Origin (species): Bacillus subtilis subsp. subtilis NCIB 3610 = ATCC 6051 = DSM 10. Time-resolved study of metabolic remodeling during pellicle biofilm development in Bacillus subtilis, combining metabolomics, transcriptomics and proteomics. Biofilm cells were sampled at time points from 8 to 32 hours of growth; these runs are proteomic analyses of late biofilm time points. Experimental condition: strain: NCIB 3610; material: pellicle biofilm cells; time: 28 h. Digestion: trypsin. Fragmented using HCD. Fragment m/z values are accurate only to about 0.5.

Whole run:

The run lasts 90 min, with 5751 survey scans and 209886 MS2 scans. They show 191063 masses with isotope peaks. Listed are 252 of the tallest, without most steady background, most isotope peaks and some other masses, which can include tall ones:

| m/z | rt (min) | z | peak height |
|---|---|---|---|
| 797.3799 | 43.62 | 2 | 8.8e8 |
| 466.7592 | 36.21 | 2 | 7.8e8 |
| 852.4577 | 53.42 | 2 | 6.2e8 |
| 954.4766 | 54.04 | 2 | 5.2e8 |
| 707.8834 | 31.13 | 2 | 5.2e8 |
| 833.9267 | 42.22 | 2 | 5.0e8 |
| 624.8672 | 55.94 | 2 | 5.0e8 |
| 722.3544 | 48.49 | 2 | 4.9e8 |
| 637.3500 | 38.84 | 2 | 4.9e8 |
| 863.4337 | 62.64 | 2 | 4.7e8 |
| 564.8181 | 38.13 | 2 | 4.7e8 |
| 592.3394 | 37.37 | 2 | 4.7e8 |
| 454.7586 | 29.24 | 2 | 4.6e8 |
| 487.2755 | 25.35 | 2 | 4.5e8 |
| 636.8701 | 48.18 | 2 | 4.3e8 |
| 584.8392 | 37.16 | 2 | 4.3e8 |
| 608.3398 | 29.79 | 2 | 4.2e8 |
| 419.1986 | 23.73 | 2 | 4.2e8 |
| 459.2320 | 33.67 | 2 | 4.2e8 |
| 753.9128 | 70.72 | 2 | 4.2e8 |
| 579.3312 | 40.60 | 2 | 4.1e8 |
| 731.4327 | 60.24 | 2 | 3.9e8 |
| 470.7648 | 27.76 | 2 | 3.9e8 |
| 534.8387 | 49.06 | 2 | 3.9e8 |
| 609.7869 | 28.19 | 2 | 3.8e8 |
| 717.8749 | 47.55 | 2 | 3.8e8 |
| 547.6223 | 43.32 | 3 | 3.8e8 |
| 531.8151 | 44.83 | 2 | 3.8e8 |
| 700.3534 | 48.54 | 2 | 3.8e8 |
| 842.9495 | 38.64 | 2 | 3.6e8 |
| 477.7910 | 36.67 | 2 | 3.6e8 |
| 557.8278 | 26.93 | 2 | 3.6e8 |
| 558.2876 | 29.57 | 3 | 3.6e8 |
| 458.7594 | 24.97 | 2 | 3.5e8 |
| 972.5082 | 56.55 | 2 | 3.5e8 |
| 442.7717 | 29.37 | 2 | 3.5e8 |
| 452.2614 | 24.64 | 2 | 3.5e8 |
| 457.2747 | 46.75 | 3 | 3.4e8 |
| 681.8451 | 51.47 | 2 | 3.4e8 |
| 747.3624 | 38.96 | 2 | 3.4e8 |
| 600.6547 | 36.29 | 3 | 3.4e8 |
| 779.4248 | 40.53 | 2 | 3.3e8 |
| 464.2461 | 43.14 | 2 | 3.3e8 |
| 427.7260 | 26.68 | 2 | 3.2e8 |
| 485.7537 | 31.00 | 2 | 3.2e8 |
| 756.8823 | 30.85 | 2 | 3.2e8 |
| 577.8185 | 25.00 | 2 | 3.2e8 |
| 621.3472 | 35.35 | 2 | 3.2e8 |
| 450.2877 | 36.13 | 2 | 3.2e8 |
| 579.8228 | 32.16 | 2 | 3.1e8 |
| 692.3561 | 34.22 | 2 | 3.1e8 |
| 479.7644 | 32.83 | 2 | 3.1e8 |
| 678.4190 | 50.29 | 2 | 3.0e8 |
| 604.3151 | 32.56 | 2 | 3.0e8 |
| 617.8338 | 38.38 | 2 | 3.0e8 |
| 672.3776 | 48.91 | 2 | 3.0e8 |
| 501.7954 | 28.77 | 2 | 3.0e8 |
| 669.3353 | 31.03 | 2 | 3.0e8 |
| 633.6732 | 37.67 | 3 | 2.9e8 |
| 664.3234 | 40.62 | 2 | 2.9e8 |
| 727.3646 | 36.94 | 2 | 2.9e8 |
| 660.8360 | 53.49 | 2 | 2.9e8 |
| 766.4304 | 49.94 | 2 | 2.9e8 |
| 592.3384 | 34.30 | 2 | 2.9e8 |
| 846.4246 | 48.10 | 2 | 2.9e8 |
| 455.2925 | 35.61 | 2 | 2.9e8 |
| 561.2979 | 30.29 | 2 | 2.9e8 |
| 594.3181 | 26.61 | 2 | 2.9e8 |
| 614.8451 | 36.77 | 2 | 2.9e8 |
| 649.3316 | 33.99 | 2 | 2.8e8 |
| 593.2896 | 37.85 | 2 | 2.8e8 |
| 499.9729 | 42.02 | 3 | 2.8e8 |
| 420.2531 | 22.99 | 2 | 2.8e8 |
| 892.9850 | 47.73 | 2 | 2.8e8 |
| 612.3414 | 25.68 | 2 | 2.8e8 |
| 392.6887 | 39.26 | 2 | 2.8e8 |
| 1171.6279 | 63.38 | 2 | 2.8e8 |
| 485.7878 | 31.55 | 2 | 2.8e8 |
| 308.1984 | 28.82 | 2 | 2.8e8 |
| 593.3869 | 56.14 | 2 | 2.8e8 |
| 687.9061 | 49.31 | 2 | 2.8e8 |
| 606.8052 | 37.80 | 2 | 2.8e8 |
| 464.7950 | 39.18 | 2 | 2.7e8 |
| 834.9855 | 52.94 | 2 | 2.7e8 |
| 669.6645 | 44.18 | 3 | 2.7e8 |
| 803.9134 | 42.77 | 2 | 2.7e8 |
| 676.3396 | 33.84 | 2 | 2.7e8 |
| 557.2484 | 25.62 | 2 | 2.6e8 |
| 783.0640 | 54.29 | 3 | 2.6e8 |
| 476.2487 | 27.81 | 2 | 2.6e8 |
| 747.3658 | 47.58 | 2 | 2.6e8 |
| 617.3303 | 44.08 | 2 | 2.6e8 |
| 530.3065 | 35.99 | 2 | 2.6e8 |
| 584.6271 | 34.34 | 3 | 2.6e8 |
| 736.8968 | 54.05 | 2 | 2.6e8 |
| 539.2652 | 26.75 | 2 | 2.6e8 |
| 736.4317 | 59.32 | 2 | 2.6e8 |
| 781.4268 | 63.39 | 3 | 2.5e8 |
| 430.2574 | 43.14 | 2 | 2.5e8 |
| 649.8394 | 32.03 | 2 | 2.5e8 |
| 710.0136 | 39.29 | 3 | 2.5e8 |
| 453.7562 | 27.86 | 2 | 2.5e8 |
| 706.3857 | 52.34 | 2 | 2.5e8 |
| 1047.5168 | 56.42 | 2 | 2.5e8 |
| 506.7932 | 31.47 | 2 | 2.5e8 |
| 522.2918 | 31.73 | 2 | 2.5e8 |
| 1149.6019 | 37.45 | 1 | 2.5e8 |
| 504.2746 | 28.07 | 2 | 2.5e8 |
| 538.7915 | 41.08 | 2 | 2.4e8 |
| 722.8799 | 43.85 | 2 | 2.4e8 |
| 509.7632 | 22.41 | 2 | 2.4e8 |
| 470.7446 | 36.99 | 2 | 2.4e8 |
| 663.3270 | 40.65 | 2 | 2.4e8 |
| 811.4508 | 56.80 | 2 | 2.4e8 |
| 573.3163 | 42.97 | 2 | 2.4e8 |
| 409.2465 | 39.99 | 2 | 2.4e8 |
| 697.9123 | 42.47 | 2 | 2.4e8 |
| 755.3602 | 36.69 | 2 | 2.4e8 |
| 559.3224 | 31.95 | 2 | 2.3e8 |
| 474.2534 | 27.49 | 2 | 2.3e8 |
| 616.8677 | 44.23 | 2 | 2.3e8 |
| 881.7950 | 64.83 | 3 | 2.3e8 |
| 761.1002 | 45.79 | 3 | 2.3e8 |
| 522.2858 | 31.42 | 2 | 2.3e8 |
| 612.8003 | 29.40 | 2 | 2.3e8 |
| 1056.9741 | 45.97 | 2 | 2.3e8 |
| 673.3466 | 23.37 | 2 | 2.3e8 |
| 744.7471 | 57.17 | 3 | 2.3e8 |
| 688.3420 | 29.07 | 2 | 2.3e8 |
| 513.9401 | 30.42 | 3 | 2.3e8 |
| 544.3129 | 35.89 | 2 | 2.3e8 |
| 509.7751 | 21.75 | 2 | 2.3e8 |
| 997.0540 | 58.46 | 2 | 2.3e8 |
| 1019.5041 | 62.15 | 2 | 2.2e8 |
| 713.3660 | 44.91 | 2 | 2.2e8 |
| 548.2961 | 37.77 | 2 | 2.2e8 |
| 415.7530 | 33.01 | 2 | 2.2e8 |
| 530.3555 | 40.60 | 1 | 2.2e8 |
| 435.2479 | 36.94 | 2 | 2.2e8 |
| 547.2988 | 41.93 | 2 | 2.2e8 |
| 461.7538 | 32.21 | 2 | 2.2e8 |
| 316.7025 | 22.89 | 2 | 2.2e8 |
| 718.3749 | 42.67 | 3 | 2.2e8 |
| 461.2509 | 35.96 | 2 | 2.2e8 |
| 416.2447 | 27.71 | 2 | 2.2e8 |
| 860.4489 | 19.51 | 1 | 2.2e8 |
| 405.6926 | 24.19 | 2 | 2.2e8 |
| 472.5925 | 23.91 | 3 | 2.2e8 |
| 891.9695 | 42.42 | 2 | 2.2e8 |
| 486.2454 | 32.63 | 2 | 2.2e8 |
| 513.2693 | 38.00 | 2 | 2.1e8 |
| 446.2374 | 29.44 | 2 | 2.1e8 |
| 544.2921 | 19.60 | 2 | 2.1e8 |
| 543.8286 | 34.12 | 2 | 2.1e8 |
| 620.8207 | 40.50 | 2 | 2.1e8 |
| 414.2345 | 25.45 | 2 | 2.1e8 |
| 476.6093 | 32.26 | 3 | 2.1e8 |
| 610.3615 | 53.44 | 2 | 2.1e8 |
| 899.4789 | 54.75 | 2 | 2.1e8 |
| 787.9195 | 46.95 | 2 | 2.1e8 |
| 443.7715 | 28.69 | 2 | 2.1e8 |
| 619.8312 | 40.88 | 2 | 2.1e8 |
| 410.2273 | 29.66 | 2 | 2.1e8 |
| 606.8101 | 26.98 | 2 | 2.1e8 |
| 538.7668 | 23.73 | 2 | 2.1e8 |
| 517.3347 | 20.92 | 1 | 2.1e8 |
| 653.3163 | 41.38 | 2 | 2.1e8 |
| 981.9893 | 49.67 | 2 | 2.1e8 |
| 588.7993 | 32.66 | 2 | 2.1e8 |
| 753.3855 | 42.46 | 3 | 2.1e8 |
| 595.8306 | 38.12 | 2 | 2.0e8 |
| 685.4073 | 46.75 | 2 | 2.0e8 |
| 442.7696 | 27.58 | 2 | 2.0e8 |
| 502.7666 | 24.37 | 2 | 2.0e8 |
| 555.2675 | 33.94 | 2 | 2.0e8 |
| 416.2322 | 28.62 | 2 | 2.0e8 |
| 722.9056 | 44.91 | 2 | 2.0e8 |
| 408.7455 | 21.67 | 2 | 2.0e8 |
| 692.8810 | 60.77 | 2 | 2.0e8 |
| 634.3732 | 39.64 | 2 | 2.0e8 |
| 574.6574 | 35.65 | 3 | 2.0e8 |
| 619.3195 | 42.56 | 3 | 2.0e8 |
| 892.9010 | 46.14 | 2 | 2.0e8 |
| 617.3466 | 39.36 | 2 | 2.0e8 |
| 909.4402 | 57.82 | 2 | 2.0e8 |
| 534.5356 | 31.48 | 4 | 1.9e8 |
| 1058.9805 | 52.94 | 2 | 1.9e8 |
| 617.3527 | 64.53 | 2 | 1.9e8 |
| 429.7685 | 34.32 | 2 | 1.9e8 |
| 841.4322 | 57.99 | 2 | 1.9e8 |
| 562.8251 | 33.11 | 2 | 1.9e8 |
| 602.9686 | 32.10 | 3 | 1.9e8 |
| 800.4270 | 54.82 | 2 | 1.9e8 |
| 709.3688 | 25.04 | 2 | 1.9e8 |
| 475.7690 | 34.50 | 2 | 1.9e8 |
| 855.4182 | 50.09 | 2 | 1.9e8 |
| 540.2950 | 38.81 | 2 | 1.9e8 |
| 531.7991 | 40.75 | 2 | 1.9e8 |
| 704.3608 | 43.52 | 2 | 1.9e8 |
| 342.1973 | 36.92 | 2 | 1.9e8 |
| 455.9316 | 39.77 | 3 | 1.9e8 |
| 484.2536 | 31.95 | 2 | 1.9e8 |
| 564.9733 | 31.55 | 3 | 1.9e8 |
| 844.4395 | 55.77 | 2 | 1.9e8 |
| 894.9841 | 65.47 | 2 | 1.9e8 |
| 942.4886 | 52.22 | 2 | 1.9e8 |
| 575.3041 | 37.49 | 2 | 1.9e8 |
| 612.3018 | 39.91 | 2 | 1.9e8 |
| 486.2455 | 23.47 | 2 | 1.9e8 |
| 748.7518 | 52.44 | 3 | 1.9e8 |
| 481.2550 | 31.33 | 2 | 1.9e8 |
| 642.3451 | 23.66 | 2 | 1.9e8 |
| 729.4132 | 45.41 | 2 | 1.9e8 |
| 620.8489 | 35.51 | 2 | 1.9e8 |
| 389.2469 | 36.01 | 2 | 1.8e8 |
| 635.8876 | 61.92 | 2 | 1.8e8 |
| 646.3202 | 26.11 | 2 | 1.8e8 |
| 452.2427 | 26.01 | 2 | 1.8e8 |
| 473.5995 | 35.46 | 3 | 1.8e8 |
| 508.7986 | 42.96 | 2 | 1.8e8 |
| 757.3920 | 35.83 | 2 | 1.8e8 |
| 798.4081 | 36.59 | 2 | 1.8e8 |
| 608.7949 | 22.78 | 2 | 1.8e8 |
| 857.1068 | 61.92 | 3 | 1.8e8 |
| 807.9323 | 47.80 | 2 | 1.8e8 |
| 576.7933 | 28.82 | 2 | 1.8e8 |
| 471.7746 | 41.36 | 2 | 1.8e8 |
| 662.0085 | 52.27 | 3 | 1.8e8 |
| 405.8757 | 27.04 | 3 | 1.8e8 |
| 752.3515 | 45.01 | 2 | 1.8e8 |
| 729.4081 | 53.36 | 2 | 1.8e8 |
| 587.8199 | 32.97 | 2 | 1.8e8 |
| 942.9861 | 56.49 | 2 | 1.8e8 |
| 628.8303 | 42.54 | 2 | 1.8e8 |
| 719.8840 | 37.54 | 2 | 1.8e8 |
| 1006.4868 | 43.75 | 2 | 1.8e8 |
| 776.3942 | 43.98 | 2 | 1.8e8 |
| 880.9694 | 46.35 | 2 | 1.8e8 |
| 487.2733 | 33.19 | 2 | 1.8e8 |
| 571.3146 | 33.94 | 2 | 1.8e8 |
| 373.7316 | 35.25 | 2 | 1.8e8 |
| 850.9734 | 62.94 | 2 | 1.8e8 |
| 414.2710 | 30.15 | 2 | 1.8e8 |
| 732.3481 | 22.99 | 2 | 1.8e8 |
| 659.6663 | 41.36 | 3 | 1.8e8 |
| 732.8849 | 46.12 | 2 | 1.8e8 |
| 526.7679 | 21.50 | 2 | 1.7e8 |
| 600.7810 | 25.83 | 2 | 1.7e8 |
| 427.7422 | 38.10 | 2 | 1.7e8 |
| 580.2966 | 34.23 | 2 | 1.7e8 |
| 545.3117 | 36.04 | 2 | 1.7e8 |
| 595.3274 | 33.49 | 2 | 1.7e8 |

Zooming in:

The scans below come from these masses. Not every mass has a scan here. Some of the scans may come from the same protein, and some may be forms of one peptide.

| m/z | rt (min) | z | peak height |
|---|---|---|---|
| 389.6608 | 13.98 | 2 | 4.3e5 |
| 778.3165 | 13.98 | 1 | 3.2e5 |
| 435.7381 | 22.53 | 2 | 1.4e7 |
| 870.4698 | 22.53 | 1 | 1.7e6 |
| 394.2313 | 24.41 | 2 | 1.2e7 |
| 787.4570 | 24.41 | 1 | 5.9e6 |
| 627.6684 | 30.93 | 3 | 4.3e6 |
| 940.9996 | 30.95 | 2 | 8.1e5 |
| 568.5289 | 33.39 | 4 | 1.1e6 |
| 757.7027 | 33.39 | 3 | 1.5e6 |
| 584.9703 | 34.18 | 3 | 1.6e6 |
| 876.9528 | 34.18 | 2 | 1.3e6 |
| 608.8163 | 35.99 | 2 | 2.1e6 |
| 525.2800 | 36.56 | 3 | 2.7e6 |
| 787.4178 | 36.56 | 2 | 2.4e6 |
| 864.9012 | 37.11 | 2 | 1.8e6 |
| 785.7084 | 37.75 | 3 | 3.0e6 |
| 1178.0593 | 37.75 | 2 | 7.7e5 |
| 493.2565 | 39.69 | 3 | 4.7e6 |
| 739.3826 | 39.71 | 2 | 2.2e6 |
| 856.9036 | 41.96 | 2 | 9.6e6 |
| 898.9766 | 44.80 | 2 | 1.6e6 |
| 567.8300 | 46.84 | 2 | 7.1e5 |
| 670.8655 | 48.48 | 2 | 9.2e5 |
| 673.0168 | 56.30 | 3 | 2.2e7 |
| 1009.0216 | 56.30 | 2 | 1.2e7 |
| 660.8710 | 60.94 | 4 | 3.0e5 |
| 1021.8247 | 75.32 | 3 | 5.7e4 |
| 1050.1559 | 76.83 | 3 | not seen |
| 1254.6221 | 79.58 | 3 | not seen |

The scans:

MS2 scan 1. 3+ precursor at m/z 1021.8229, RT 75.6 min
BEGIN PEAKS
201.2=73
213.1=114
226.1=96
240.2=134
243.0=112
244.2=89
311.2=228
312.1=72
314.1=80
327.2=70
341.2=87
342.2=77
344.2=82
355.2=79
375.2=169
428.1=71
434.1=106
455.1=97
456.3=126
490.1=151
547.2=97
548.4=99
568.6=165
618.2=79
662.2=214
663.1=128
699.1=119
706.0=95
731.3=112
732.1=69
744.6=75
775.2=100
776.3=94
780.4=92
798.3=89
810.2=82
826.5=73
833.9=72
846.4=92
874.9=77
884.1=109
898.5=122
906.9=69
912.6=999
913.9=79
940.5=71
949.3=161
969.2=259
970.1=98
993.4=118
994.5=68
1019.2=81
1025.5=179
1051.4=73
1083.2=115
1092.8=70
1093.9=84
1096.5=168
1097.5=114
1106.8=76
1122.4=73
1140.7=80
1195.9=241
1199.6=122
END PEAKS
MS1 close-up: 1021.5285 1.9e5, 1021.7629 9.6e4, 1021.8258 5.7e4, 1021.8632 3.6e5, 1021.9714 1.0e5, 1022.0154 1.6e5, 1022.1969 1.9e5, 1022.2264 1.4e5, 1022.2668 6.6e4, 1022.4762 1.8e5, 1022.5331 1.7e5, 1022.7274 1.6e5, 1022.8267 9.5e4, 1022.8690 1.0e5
Ion assignments: none made
Match: unidentified

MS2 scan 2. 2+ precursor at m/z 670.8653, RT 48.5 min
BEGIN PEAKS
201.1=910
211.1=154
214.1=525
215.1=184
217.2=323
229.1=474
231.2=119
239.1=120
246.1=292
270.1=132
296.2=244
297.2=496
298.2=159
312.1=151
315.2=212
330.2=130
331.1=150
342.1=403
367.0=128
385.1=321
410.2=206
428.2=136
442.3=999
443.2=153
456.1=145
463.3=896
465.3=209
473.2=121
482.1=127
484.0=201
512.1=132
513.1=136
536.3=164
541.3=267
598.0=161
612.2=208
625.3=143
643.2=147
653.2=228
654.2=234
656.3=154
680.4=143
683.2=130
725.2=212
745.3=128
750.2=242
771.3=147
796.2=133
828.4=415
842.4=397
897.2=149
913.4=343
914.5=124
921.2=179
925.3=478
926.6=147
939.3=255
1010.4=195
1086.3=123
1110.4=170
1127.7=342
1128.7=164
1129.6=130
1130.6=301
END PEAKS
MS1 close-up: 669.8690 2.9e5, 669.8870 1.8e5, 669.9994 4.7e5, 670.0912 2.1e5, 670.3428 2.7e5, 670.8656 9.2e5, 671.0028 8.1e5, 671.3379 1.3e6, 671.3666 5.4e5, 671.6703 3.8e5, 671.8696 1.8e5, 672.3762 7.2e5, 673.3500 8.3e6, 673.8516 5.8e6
Ion assignments:
214.1	b2
231.2	y2
297.2	b3-H2O
315.2	b3
410.2	b4-H2O
428.2	b4
482.1	b5-NH3 or b9++
680.4	b7-NH3
745.3	y6
842.4	y7
913.4	y8
914.5	y8 isotope
1110.4	b10
1127.7	y10
1128.7	y10 isotope
Match: NVTLAPTHEFLV
Match confidence: very high

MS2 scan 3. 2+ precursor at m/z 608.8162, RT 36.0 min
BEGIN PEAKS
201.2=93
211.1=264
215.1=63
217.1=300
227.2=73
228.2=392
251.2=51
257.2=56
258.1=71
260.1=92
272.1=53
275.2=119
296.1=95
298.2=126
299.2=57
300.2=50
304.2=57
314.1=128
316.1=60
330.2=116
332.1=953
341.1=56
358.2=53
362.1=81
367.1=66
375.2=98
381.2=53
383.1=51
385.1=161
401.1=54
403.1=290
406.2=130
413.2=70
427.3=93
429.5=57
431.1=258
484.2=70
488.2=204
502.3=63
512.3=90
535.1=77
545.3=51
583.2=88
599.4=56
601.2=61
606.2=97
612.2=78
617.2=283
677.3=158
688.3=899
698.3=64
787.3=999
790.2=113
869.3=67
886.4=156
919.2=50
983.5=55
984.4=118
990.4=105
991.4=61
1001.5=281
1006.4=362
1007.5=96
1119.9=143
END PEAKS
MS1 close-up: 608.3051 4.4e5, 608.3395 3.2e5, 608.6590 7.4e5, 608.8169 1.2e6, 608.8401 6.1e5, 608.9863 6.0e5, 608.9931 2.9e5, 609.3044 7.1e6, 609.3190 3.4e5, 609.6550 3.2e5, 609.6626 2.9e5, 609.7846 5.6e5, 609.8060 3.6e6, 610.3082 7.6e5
Ion assignments:
211.1	b2
257.2	y2-H2O
258.1	y2-NH3
275.2	y2
298.2	b3
330.2	y6-H2O++
406.2	y3
427.3	b4
512.3	a5
535.1	y4
606.2	y5
677.3	y6
790.2	y7
1006.4	y9
1007.5	y9 isotope
Match: PLSELAAEMQK
Match confidence: very high

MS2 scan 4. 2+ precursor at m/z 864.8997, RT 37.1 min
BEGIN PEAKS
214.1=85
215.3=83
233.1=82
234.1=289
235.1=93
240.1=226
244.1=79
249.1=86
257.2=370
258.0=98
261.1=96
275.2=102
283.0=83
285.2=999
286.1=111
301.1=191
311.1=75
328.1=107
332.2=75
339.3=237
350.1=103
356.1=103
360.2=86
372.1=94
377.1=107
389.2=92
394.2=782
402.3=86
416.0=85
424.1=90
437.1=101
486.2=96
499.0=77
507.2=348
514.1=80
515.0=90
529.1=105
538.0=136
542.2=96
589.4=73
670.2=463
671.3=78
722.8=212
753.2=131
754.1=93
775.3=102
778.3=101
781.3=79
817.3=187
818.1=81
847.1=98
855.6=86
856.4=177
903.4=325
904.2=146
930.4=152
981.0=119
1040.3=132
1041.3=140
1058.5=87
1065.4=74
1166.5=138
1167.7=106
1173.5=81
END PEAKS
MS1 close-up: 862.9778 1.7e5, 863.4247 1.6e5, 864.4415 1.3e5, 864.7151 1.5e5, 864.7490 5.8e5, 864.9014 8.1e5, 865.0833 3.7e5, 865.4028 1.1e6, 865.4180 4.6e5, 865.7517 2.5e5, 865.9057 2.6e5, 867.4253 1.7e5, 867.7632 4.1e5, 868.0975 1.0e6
Ion assignments:
234.1	y2
257.2	a3
285.2	b3
356.1	a4
377.1	y3-NH3
394.2	y3
499.0	b5
507.2	y4
670.2	y5
671.3	b7
722.8	y12++
781.3	b8-H2O
817.3	y6
818.1	y6 isotope
930.4	y7
1058.5	y8
1173.5	y9
Match: GNIVDGDQIM[Oxidation]YIC[Carbamidomethyl]SK
Match confidence: very high

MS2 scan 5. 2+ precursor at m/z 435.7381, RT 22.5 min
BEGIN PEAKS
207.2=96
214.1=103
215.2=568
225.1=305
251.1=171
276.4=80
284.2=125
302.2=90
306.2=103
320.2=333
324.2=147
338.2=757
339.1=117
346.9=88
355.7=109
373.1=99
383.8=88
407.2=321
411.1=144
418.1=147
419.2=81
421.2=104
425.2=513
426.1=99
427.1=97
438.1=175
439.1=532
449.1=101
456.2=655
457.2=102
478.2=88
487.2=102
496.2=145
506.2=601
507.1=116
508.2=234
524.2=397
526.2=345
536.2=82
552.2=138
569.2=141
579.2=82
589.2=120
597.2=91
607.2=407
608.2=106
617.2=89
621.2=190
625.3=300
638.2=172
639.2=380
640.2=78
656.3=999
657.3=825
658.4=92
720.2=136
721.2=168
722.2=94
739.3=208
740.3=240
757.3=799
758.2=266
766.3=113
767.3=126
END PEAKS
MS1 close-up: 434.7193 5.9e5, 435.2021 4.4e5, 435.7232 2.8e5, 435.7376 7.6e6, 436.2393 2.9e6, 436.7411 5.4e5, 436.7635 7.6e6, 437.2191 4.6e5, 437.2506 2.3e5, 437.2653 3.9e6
Ion assignments:
214.1	y2-H2O
215.2	b2
284.2	b3-H2O
302.2	b3
456.2	y4
457.2	y4 isotope
552.2	b5
569.2	y5
621.2	b6-H2O
639.2	b6
640.2	b6 isotope
656.3	y6
720.2	b7-H2O
757.3	y7
758.2	y7 isotope
Match: LTSLHSVN
Match confidence: very high

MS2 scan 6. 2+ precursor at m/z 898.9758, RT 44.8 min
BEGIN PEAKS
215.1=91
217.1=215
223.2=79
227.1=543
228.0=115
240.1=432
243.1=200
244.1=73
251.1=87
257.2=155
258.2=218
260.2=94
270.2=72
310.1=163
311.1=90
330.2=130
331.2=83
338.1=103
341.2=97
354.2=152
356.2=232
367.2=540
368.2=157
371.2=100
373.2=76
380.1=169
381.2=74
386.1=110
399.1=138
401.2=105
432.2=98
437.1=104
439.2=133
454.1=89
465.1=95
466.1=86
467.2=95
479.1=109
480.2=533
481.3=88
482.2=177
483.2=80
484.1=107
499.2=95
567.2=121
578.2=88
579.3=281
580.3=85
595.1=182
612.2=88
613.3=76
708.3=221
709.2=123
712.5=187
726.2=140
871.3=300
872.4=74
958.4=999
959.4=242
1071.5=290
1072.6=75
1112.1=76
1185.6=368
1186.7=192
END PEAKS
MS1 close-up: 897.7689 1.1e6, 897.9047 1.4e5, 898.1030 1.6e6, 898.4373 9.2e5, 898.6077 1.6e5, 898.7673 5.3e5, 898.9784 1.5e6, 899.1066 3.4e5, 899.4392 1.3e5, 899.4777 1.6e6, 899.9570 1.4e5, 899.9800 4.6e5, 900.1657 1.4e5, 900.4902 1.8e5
Ion assignments:
227.1	b2
310.1	y2
338.1	b3-H2O
356.2	b3
367.2	y3
368.2	y3 isotope
467.2	b4-NH3
480.2	y4
481.3	y4 isotope
484.1	b4
579.3	y5
580.3	y5 isotope
612.2	b5
708.3	b6-H2O or y6
726.2	b6
871.3	y7
872.4	y7 isotope
958.4	y8
959.4	y8 isotope
1071.5	y9
1185.6	y10
1186.7	y10 isotope
Match: LIEQQNISYEVLGYK
Match confidence: very high

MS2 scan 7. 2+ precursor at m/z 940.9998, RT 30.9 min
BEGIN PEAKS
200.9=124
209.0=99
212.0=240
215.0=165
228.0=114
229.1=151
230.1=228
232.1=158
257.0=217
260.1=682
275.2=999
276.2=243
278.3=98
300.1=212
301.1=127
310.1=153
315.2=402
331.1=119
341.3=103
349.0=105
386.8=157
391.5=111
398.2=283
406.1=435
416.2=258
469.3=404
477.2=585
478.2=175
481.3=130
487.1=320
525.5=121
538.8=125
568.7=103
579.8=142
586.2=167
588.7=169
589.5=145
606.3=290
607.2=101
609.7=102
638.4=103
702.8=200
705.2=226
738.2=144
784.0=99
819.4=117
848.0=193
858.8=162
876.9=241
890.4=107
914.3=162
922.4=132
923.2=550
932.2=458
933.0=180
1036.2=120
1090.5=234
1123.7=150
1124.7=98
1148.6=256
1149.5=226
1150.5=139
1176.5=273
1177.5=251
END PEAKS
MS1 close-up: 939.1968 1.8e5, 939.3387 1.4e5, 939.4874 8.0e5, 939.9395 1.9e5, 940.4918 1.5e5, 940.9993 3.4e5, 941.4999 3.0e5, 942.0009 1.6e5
Ion assignments:
275.2	y2
315.2	b3
398.2	b4-H2O
406.1	y3
416.2	b4
469.3	b5-H2O
477.2	y4
478.2	y4 isotope
487.1	b5
586.2	b6
606.3	y5
607.2	y5 isotope
705.2	y6
784.0	y14++
848.0	y15++
914.3	b9
932.2	parent-H2O++
1123.7	y9
1124.7	y9 isotope
1176.5	b11
1177.5	b11 isotope
Match: SVQTAVGDRYVVEAMKK
Match confidence: very high

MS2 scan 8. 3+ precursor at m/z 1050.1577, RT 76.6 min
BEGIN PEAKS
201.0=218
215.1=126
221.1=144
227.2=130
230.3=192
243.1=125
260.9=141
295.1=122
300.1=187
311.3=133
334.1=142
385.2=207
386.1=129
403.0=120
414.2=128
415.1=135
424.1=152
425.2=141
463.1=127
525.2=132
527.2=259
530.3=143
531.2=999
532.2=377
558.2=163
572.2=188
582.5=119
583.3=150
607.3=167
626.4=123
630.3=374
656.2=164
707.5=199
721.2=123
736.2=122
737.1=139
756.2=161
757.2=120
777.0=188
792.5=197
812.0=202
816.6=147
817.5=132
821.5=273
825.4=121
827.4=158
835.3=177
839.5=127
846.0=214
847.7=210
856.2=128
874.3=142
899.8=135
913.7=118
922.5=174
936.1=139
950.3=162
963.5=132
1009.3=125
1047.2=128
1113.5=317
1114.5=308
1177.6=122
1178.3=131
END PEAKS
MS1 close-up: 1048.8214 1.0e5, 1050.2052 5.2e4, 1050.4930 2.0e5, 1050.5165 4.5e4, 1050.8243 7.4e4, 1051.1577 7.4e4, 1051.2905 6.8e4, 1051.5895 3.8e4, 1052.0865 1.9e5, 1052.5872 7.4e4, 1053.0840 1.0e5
Ion assignments: none made
Match: none found

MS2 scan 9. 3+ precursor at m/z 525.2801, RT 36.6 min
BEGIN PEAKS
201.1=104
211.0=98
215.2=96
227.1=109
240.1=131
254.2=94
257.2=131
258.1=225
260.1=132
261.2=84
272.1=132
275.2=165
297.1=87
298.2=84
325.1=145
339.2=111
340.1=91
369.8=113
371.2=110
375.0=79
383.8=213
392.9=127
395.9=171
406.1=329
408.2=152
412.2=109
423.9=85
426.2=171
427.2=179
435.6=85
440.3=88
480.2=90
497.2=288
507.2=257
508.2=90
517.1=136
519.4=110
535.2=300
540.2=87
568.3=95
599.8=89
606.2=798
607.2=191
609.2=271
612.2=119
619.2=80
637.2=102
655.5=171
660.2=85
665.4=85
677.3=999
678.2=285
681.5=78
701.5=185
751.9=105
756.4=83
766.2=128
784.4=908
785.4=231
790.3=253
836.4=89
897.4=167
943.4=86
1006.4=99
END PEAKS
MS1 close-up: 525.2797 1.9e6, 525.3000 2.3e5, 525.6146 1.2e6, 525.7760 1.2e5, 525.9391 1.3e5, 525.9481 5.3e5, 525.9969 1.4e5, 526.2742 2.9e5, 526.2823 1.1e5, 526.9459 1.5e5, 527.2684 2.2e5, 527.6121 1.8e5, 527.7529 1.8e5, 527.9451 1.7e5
Compared with scan 3, this peptide measures about 357.20 Da heavier. Shared peaks include that scan's y2, y3, y4, y5, y6, y7 and y9. Moved by the same mass: scan 3's b2 to 568.3 (b6 here), b4 to 784.4 (b8 here).
Ion assignments:
257.2	y2-H2O
258.1	y2-NH3
275.2	y2
339.2	y6++
392.9	b8++
395.9	y7++
406.1	y3
427.2	a5
440.3	b9-H2O++
519.4	parent-H2O+++
535.2	y4
568.3	b6
606.2	y5
607.2	y5 isotope
677.3	y6
678.2	y6 isotope
701.5	y13++
751.9	y14++
784.4	b8
785.4	b8 isotope
790.3	y7
897.4	b9
1006.4	y9
Match: ATGKPLSELAAEMQK
Match confidence: very high

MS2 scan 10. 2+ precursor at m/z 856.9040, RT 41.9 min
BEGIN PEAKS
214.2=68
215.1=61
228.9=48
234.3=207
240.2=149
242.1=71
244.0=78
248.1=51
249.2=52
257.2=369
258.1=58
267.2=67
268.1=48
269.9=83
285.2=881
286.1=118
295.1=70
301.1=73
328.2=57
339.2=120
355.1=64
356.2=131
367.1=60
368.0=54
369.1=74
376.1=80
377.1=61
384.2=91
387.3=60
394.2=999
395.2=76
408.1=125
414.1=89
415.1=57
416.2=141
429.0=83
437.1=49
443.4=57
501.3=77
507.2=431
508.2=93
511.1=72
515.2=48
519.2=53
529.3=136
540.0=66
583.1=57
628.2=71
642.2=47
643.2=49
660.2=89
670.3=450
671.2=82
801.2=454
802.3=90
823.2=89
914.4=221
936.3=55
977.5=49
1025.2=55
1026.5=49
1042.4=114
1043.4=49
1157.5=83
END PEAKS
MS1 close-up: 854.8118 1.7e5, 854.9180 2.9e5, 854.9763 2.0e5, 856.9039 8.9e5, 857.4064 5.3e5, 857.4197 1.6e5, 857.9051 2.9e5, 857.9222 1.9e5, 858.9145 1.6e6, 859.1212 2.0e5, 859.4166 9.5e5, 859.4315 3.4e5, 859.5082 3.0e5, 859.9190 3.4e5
Relative to scan 4, this peptide measures about 15.99 Da lighter. The peaks in common include that scan's b3, y2, y3, y4 and y5. Moved by the same mass: that scan's y6 to 801.2, y7 to 914.4, y8 to 1042.4, y9 to 1157.5.
Ion assignments:
234.3	y2
257.2	a3
267.2	b3-H2O
285.2	b3
356.2	a4
367.1	b4-NH3
376.1	y3-H2O
384.2	b4
394.2	y3
395.2	y3 isotope
507.2	y4
508.2	y4 isotope
670.3	y5
801.2	y6
802.3	y6 isotope
914.4	y7
1026.5	b10-NH3
1042.4	y8
1157.5	y9
Match: GNIVDGDQIMYIC[Carbamidomethyl]SK
Match confidence: very high

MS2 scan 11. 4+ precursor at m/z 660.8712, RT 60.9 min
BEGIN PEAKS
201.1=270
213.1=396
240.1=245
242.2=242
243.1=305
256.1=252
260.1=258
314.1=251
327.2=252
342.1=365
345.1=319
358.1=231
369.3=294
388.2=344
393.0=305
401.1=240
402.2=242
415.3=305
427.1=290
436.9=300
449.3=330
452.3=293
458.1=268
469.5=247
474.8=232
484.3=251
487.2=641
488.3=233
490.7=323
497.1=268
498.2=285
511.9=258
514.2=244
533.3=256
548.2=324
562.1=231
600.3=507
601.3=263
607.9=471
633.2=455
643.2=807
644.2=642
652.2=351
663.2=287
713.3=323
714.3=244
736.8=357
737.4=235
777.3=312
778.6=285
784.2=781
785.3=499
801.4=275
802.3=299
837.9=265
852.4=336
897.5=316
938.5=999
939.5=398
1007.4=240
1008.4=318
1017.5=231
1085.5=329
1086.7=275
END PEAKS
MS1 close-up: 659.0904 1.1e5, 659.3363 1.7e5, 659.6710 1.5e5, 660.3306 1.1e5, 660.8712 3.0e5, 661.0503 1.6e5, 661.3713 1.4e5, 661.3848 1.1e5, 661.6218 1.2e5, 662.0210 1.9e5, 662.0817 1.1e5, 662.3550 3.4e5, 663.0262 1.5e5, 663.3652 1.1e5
Ion assignments:
256.1	y2-H2O
358.1	b4
388.2	y3
449.3	b9++
487.2	y4
488.3	y4 isotope
600.3	y5
601.3	y5 isotope
713.3	y6
736.8	y12++
778.6	b15++
801.4	y13++
852.4	b16++
897.5	b9
938.5	y8
939.5	y8 isotope
1085.5	y9
1086.7	y9 isotope
Match: ATGKPLSELAAEMQKFPQLLVNVR
Match confidence: very high

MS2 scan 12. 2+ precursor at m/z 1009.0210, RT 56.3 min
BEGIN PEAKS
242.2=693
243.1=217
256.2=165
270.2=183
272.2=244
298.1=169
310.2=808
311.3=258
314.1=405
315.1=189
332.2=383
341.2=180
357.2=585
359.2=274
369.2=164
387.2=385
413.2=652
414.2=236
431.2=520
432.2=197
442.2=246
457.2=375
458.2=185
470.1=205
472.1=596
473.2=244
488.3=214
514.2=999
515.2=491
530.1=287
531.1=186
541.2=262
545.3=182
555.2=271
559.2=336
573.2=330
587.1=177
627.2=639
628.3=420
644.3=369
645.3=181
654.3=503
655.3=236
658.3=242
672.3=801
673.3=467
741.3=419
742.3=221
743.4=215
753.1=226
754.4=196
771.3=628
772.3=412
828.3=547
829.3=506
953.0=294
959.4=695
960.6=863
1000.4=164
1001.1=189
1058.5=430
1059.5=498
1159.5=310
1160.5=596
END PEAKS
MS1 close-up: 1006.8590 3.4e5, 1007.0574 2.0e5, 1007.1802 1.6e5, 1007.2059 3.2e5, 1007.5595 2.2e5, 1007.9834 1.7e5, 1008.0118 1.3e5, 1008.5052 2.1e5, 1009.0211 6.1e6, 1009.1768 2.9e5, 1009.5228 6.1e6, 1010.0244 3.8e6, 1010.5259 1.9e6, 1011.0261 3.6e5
Ion assignments:
242.2	b2
310.2	y2
357.2	b3
457.2	y3
472.1	b4
473.2	b4 isotope
514.2	y4
545.3	a5
555.2	b5-H2O
573.2	b5
627.2	y5
654.3	b6-H2O
672.3	b6
741.3	y6
742.3	y6 isotope
771.3	b7
828.3	y7
959.4	y8
1058.5	y9
1159.5	y10
Match: LKDDTVVSTVMSNLGFYK
Match confidence: very high

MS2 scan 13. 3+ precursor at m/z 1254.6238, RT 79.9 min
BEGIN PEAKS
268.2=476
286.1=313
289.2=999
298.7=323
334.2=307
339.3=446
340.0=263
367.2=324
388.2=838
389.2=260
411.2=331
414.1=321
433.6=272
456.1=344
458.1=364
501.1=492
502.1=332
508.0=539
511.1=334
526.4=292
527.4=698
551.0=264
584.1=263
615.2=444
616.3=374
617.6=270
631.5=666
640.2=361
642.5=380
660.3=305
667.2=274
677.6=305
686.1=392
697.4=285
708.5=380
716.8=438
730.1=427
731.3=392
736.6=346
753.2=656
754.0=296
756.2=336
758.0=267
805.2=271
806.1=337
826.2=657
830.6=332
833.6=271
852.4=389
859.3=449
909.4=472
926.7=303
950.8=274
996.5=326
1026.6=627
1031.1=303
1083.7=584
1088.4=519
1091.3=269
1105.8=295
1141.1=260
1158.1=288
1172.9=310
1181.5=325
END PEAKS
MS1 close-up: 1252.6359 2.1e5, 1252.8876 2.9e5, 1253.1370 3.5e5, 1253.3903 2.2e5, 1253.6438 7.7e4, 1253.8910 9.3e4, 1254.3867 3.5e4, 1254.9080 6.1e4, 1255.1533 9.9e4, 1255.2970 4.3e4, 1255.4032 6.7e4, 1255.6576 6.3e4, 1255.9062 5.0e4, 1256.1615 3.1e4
Ion assignments: none made
Match: unassigned

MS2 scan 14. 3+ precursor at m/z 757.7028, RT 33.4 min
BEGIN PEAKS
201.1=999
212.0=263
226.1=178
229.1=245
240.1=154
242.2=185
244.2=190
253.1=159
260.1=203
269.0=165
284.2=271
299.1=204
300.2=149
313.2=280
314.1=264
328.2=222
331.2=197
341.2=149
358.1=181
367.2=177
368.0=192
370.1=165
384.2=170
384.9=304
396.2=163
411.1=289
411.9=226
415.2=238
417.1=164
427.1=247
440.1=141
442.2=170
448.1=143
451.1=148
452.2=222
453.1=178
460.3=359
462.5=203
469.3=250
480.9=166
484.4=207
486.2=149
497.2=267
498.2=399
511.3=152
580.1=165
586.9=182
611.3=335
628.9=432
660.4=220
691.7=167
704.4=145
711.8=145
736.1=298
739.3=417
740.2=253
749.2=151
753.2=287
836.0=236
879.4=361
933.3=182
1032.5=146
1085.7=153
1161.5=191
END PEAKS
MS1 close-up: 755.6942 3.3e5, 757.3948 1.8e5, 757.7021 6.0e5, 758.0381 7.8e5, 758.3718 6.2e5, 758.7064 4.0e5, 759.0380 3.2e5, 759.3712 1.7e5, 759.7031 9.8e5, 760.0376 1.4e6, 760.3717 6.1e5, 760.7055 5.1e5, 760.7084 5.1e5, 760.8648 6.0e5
Ion assignments:
201.1	a2
229.1	b2
284.2	y2
358.1	b3
396.2	y3-NH3
415.2	b4
586.9	y16+++
611.3	b12-H2O++
836.0	y15++
879.4	y16++
933.3	y8
1032.5	y9
1161.5	y10
Match: DLEGVSGPNLQEVGGKYDEHK
Match confidence: very high

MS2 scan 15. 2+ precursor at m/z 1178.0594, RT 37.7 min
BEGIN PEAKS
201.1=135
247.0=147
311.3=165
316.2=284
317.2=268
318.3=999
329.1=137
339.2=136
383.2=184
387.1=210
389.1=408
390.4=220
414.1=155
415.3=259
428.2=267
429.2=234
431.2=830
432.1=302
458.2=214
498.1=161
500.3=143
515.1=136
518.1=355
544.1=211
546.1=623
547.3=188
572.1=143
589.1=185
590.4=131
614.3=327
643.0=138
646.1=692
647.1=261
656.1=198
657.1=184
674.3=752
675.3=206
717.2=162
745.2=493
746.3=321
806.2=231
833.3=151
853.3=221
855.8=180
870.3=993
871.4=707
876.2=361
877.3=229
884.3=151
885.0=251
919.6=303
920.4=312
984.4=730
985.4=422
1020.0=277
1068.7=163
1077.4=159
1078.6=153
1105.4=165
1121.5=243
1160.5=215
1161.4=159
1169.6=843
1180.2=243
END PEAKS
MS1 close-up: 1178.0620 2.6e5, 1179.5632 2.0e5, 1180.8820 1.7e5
Ion assignments:
389.1	b4
414.1	y4-NH3
431.2	y4
432.1	y4 isotope
518.1	b5
546.1	y5
589.1	b6
646.1	b7
647.1	b7 isotope
674.3	y6
675.3	y6 isotope
717.2	a8
745.2	b8
853.3	y8-NH3
870.3	y8
871.4	y8 isotope
876.2	b9
877.3	b9 isotope
919.6	y18++
984.4	y9
985.4	y9 isotope
1121.5	y10
Match: AMDAEAGVMISASHNPVQDNGIK
Match confidence: very high

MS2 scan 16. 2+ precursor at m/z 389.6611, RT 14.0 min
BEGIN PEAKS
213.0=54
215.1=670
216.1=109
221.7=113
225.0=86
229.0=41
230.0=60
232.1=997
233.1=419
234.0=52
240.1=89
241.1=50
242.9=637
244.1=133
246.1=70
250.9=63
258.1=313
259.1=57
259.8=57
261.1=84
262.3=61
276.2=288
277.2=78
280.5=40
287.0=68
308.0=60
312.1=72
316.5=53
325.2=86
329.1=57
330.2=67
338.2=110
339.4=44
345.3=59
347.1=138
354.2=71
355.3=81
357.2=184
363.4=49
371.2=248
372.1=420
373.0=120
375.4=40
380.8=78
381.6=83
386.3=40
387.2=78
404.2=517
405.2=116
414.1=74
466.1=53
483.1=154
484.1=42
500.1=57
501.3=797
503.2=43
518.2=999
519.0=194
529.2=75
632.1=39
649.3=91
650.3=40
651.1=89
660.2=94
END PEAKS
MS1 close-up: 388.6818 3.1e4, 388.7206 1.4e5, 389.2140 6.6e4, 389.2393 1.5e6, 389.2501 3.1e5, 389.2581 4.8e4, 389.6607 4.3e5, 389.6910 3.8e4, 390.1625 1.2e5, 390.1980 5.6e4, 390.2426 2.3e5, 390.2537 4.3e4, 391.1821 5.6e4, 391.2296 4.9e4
Ion assignments:
215.1	y2-NH3
232.1	y2
261.1	b2
325.2	y6++
330.2	y3-NH3
347.1	a3 or y3
404.2	y4
405.2	y4 isotope
414.1	b4-H2O
518.2	y5
519.0	y5 isotope
529.2	b5-H2O
649.3	y6
650.3	y6 isotope
Match: EMNGDGR
Match confidence: very high

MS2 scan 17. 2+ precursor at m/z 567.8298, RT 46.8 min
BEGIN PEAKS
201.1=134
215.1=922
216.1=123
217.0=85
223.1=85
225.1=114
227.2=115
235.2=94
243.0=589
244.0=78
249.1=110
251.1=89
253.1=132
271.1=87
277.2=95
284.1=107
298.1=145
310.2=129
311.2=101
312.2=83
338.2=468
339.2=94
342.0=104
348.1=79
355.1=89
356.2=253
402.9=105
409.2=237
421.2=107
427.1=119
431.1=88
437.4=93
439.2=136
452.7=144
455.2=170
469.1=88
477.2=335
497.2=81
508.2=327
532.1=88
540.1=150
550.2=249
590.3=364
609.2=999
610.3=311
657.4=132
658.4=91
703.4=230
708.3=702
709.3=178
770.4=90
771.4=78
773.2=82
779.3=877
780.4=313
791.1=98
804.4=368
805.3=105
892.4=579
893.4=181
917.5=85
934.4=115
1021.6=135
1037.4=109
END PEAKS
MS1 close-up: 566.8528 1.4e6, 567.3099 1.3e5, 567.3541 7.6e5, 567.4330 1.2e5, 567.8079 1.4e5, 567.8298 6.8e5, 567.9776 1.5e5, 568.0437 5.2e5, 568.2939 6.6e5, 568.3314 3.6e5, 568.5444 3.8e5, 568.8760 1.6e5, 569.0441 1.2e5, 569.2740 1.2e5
Ion assignments:
215.1	a2
225.1	b2-H2O
243.0	b2
356.2	b3
409.2	b4-H2O
427.1	b4
508.2	y4
609.2	y5
610.3	y5 isotope
708.3	y6
709.3	y6 isotope
779.3	y7
780.4	y7 isotope
892.4	y8
893.4	y8 isotope
Match: ELLAVTGYLR
Match confidence: very high

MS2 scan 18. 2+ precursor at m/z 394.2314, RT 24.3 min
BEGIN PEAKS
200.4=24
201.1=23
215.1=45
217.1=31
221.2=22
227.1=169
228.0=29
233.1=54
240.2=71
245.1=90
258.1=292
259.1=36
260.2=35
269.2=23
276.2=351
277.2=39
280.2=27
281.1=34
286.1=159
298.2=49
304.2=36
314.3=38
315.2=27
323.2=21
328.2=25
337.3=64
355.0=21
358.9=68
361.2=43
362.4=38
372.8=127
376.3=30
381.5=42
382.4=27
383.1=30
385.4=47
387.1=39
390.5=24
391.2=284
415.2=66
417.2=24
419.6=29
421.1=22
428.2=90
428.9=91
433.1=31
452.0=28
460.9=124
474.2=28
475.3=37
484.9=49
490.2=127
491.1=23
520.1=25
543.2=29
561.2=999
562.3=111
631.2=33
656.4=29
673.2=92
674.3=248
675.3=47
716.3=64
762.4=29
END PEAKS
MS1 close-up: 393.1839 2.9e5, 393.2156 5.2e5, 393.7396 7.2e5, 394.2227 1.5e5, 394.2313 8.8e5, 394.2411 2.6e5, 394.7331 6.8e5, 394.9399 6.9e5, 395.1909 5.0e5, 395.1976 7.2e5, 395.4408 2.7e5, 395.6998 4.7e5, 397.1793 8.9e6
Ion assignments:
227.1	b2
258.1	y2-H2O
276.2	y2
280.2	b3-H2O
298.2	b3
391.2	y3
490.2	y4
491.1	y4 isotope
543.2	y5-H2O
561.2	y5
562.3	y5 isotope
656.4	y6-H2O
674.3	y6
675.3	y6 isotope
Match: LIAVDEK
Match confidence: very high

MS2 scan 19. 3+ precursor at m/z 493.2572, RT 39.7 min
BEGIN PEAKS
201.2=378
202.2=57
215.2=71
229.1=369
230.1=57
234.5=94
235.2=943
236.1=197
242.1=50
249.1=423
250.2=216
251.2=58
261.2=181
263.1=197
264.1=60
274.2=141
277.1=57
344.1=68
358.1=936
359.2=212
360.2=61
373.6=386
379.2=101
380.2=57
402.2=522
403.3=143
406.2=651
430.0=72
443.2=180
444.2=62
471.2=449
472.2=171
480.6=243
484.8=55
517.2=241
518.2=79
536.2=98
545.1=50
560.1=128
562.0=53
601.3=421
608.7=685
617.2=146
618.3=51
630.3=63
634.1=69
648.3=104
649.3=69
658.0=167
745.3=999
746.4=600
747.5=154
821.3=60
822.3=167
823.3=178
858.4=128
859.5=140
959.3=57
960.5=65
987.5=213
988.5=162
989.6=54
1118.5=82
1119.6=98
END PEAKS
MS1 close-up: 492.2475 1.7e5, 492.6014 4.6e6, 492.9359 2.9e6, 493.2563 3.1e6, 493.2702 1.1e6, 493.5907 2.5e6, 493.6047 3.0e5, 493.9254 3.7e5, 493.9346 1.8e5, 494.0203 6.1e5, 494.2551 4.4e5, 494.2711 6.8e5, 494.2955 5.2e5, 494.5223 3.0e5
Ion assignments:
235.2	a2
249.1	y6+++
263.1	b2
358.1	b6-H2O++
360.2	b3
373.6	y6++ or y9+++
402.2	y3
403.3	y3 isotope
406.2	y10+++
517.2	y4
518.2	y4 isotope
560.1	y9++
608.7	y10++
630.3	y5-H2O
648.3	y5
745.3	y6
746.4	y6 isotope
858.4	y7
987.5	y8
988.5	y8 isotope
1118.5	y9
Match: VYPMEIPMDVRK
Match confidence: very high

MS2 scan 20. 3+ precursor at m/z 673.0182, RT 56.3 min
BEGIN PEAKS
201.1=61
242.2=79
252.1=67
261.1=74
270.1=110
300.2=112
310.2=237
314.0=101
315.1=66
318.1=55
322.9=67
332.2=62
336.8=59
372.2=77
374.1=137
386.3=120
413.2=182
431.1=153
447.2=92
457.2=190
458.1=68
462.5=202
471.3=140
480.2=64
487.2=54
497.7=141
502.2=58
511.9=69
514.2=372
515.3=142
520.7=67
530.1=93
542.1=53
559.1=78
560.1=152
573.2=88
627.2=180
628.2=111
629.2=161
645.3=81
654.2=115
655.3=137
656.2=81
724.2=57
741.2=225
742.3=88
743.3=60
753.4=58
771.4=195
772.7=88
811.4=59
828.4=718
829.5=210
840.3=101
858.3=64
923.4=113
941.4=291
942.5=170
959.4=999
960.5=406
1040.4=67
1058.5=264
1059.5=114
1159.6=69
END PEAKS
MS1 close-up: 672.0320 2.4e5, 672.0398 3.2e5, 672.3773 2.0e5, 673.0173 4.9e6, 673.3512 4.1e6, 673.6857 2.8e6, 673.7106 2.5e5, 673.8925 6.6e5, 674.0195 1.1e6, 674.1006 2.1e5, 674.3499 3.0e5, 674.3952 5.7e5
The same neutral mass as scan 12, at another charge and at about the same time. Recurring here: that scan's y2, y3, y4, y5, y6, y7, y8 and y10.
Ion assignments:
242.2	b2
310.2	y2
336.8	b6++
386.3	b7++
457.2	y3
458.1	y3 isotope
514.2	y4
515.3	y4 isotope
530.1	y9++ or b10++
573.2	b5
627.2	y5
654.2	b6-H2O
655.3	b6-NH3
724.2	y6-NH3
741.2	y6
742.3	y6 isotope
753.4	b7-H2O
771.4	b7
811.4	y7-NH3
828.4	y7
829.5	y7 isotope
840.3	b8-H2O
858.3	b8
959.4	y8
960.5	y8 isotope
1058.5	y9 or b10
1159.6	y10
Match: LKDDTVVSTVMSNLGFYK
Match confidence: very high

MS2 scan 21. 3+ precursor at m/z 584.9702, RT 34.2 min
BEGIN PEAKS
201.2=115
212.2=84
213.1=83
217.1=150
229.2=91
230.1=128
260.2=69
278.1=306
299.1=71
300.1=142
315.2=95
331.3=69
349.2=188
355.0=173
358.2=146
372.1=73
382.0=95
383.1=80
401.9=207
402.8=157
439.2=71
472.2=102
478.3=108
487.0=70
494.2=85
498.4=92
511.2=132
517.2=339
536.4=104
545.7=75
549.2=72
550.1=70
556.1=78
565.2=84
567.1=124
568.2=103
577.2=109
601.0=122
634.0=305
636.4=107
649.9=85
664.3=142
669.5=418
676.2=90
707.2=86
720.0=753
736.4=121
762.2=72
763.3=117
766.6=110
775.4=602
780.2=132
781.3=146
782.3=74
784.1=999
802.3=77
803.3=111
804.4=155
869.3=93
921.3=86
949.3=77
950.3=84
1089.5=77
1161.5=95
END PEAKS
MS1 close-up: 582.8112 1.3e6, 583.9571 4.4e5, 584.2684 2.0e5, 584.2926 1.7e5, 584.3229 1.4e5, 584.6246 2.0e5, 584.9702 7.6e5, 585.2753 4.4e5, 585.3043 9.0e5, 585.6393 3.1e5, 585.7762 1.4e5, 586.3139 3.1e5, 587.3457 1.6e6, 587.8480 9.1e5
Compared with scan 7, this peptide measures about 128.10 Da lighter. Shared peaks include that scan's b3. Moved by the same mass, divided by the ion's charge: scan 7's y3 to 278.1 (y2 here), y4 to 349.2 (y3 here), y5 to 478.3 (y4 here), y6 to 577.2 (y5 here), y14++ to 720.0 (y13++ here).
Ion assignments:
260.2	y2-H2O
278.1	y2
315.2	b3
331.3	y3-H2O
349.2	y3
478.3	y4
498.4	y8++
577.2	y5
634.0	y11++
669.5	y12++
676.2	y6
720.0	y13++
784.1	y14++
Match: SVQTAVGDRYVVEAMK
Match confidence: very high

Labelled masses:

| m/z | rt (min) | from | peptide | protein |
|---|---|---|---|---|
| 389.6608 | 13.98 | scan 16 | EMNGDGR | glmM |
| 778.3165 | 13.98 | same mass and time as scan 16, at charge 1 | EMNGDGR | glmM |
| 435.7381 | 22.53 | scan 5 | LTSLHSVN | ytmB |
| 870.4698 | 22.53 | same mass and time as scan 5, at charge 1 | LTSLHSVN | ytmB |
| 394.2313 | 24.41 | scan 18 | LIAVDEK | glmM |
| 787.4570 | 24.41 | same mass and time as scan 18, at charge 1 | LIAVDEK | glmM |
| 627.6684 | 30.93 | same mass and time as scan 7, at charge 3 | SVQTAVGDRYVVEAMKK | glmM |
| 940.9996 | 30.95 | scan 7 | SVQTAVGDRYVVEAMKK | glmM |
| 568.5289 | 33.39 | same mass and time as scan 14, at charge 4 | DLEGVSGPNLQEVGGKYDEHK | cccB |
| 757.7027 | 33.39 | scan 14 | DLEGVSGPNLQEVGGKYDEHK | cccB |
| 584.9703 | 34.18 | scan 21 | SVQTAVGDRYVVEAMK | glmM |
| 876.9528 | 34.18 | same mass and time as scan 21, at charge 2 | SVQTAVGDRYVVEAMK | glmM |
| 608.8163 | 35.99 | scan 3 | PLSELAAEMQK | glmM |
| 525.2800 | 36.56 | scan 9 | ATGKPLSELAAEMQK | glmM |
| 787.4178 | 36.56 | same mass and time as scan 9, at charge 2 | ATGKPLSELAAEMQK | glmM |
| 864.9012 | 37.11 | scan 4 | GNIVDGDQIM[Oxidation]YIC[Carbamidomethyl]SK | glmM |
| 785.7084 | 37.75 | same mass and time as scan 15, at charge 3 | AMDAEAGVMISASHNPVQDNGIK | glmM |
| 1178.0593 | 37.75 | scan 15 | AMDAEAGVMISASHNPVQDNGIK | glmM |
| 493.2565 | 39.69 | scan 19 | VYPMEIPMDVRK | ytmB |
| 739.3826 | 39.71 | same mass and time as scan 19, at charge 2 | VYPMEIPMDVRK | ytmB |
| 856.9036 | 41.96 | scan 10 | GNIVDGDQIMYIC[Carbamidomethyl]SK | glmM |
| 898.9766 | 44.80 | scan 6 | LIEQQNISYEVLGYK | yjdI |
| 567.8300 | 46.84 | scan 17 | ELLAVTGYLR | yjdI |
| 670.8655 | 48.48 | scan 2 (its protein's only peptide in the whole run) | NVTLAPTHEFLV | phrE (rests on one peptide) |
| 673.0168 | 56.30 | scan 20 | LKDDTVVSTVMSNLGFYK | glmM |
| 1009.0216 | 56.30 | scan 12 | LKDDTVVSTVMSNLGFYK | glmM |
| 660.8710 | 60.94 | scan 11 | ATGKPLSELAAEMQKFPQLLVNVR | glmM |
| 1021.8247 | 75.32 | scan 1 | unlabelled | - |
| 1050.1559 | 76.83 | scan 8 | unlabelled | - |
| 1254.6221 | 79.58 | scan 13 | unlabelled | - |

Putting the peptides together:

- Scans 3, 4, 7, 9, 10, 11, 12, 15, 16, 18, 20 and 21: 10 peptides of Phosphoglucosamine mutase (glmM, O34824). These scans cover residues 88-110, 246-267, 275-292, 301-317, 354-377 and 400-406 of its 448 residues.
- Scans 5 and 19: 2 peptides of Uncharacterized protein YtmB (ytmB, O34365). These scans cover residues 34-45 and 73-80 of its 80 residues.
- Scans 6 and 17: 2 peptides of Putative Cys-tRNA(Pro)/Cys-tRNA(Cys) deacylase YjdI (yjdI, O31650). These scans cover residues 13-27 and 94-103 of its 159 residues.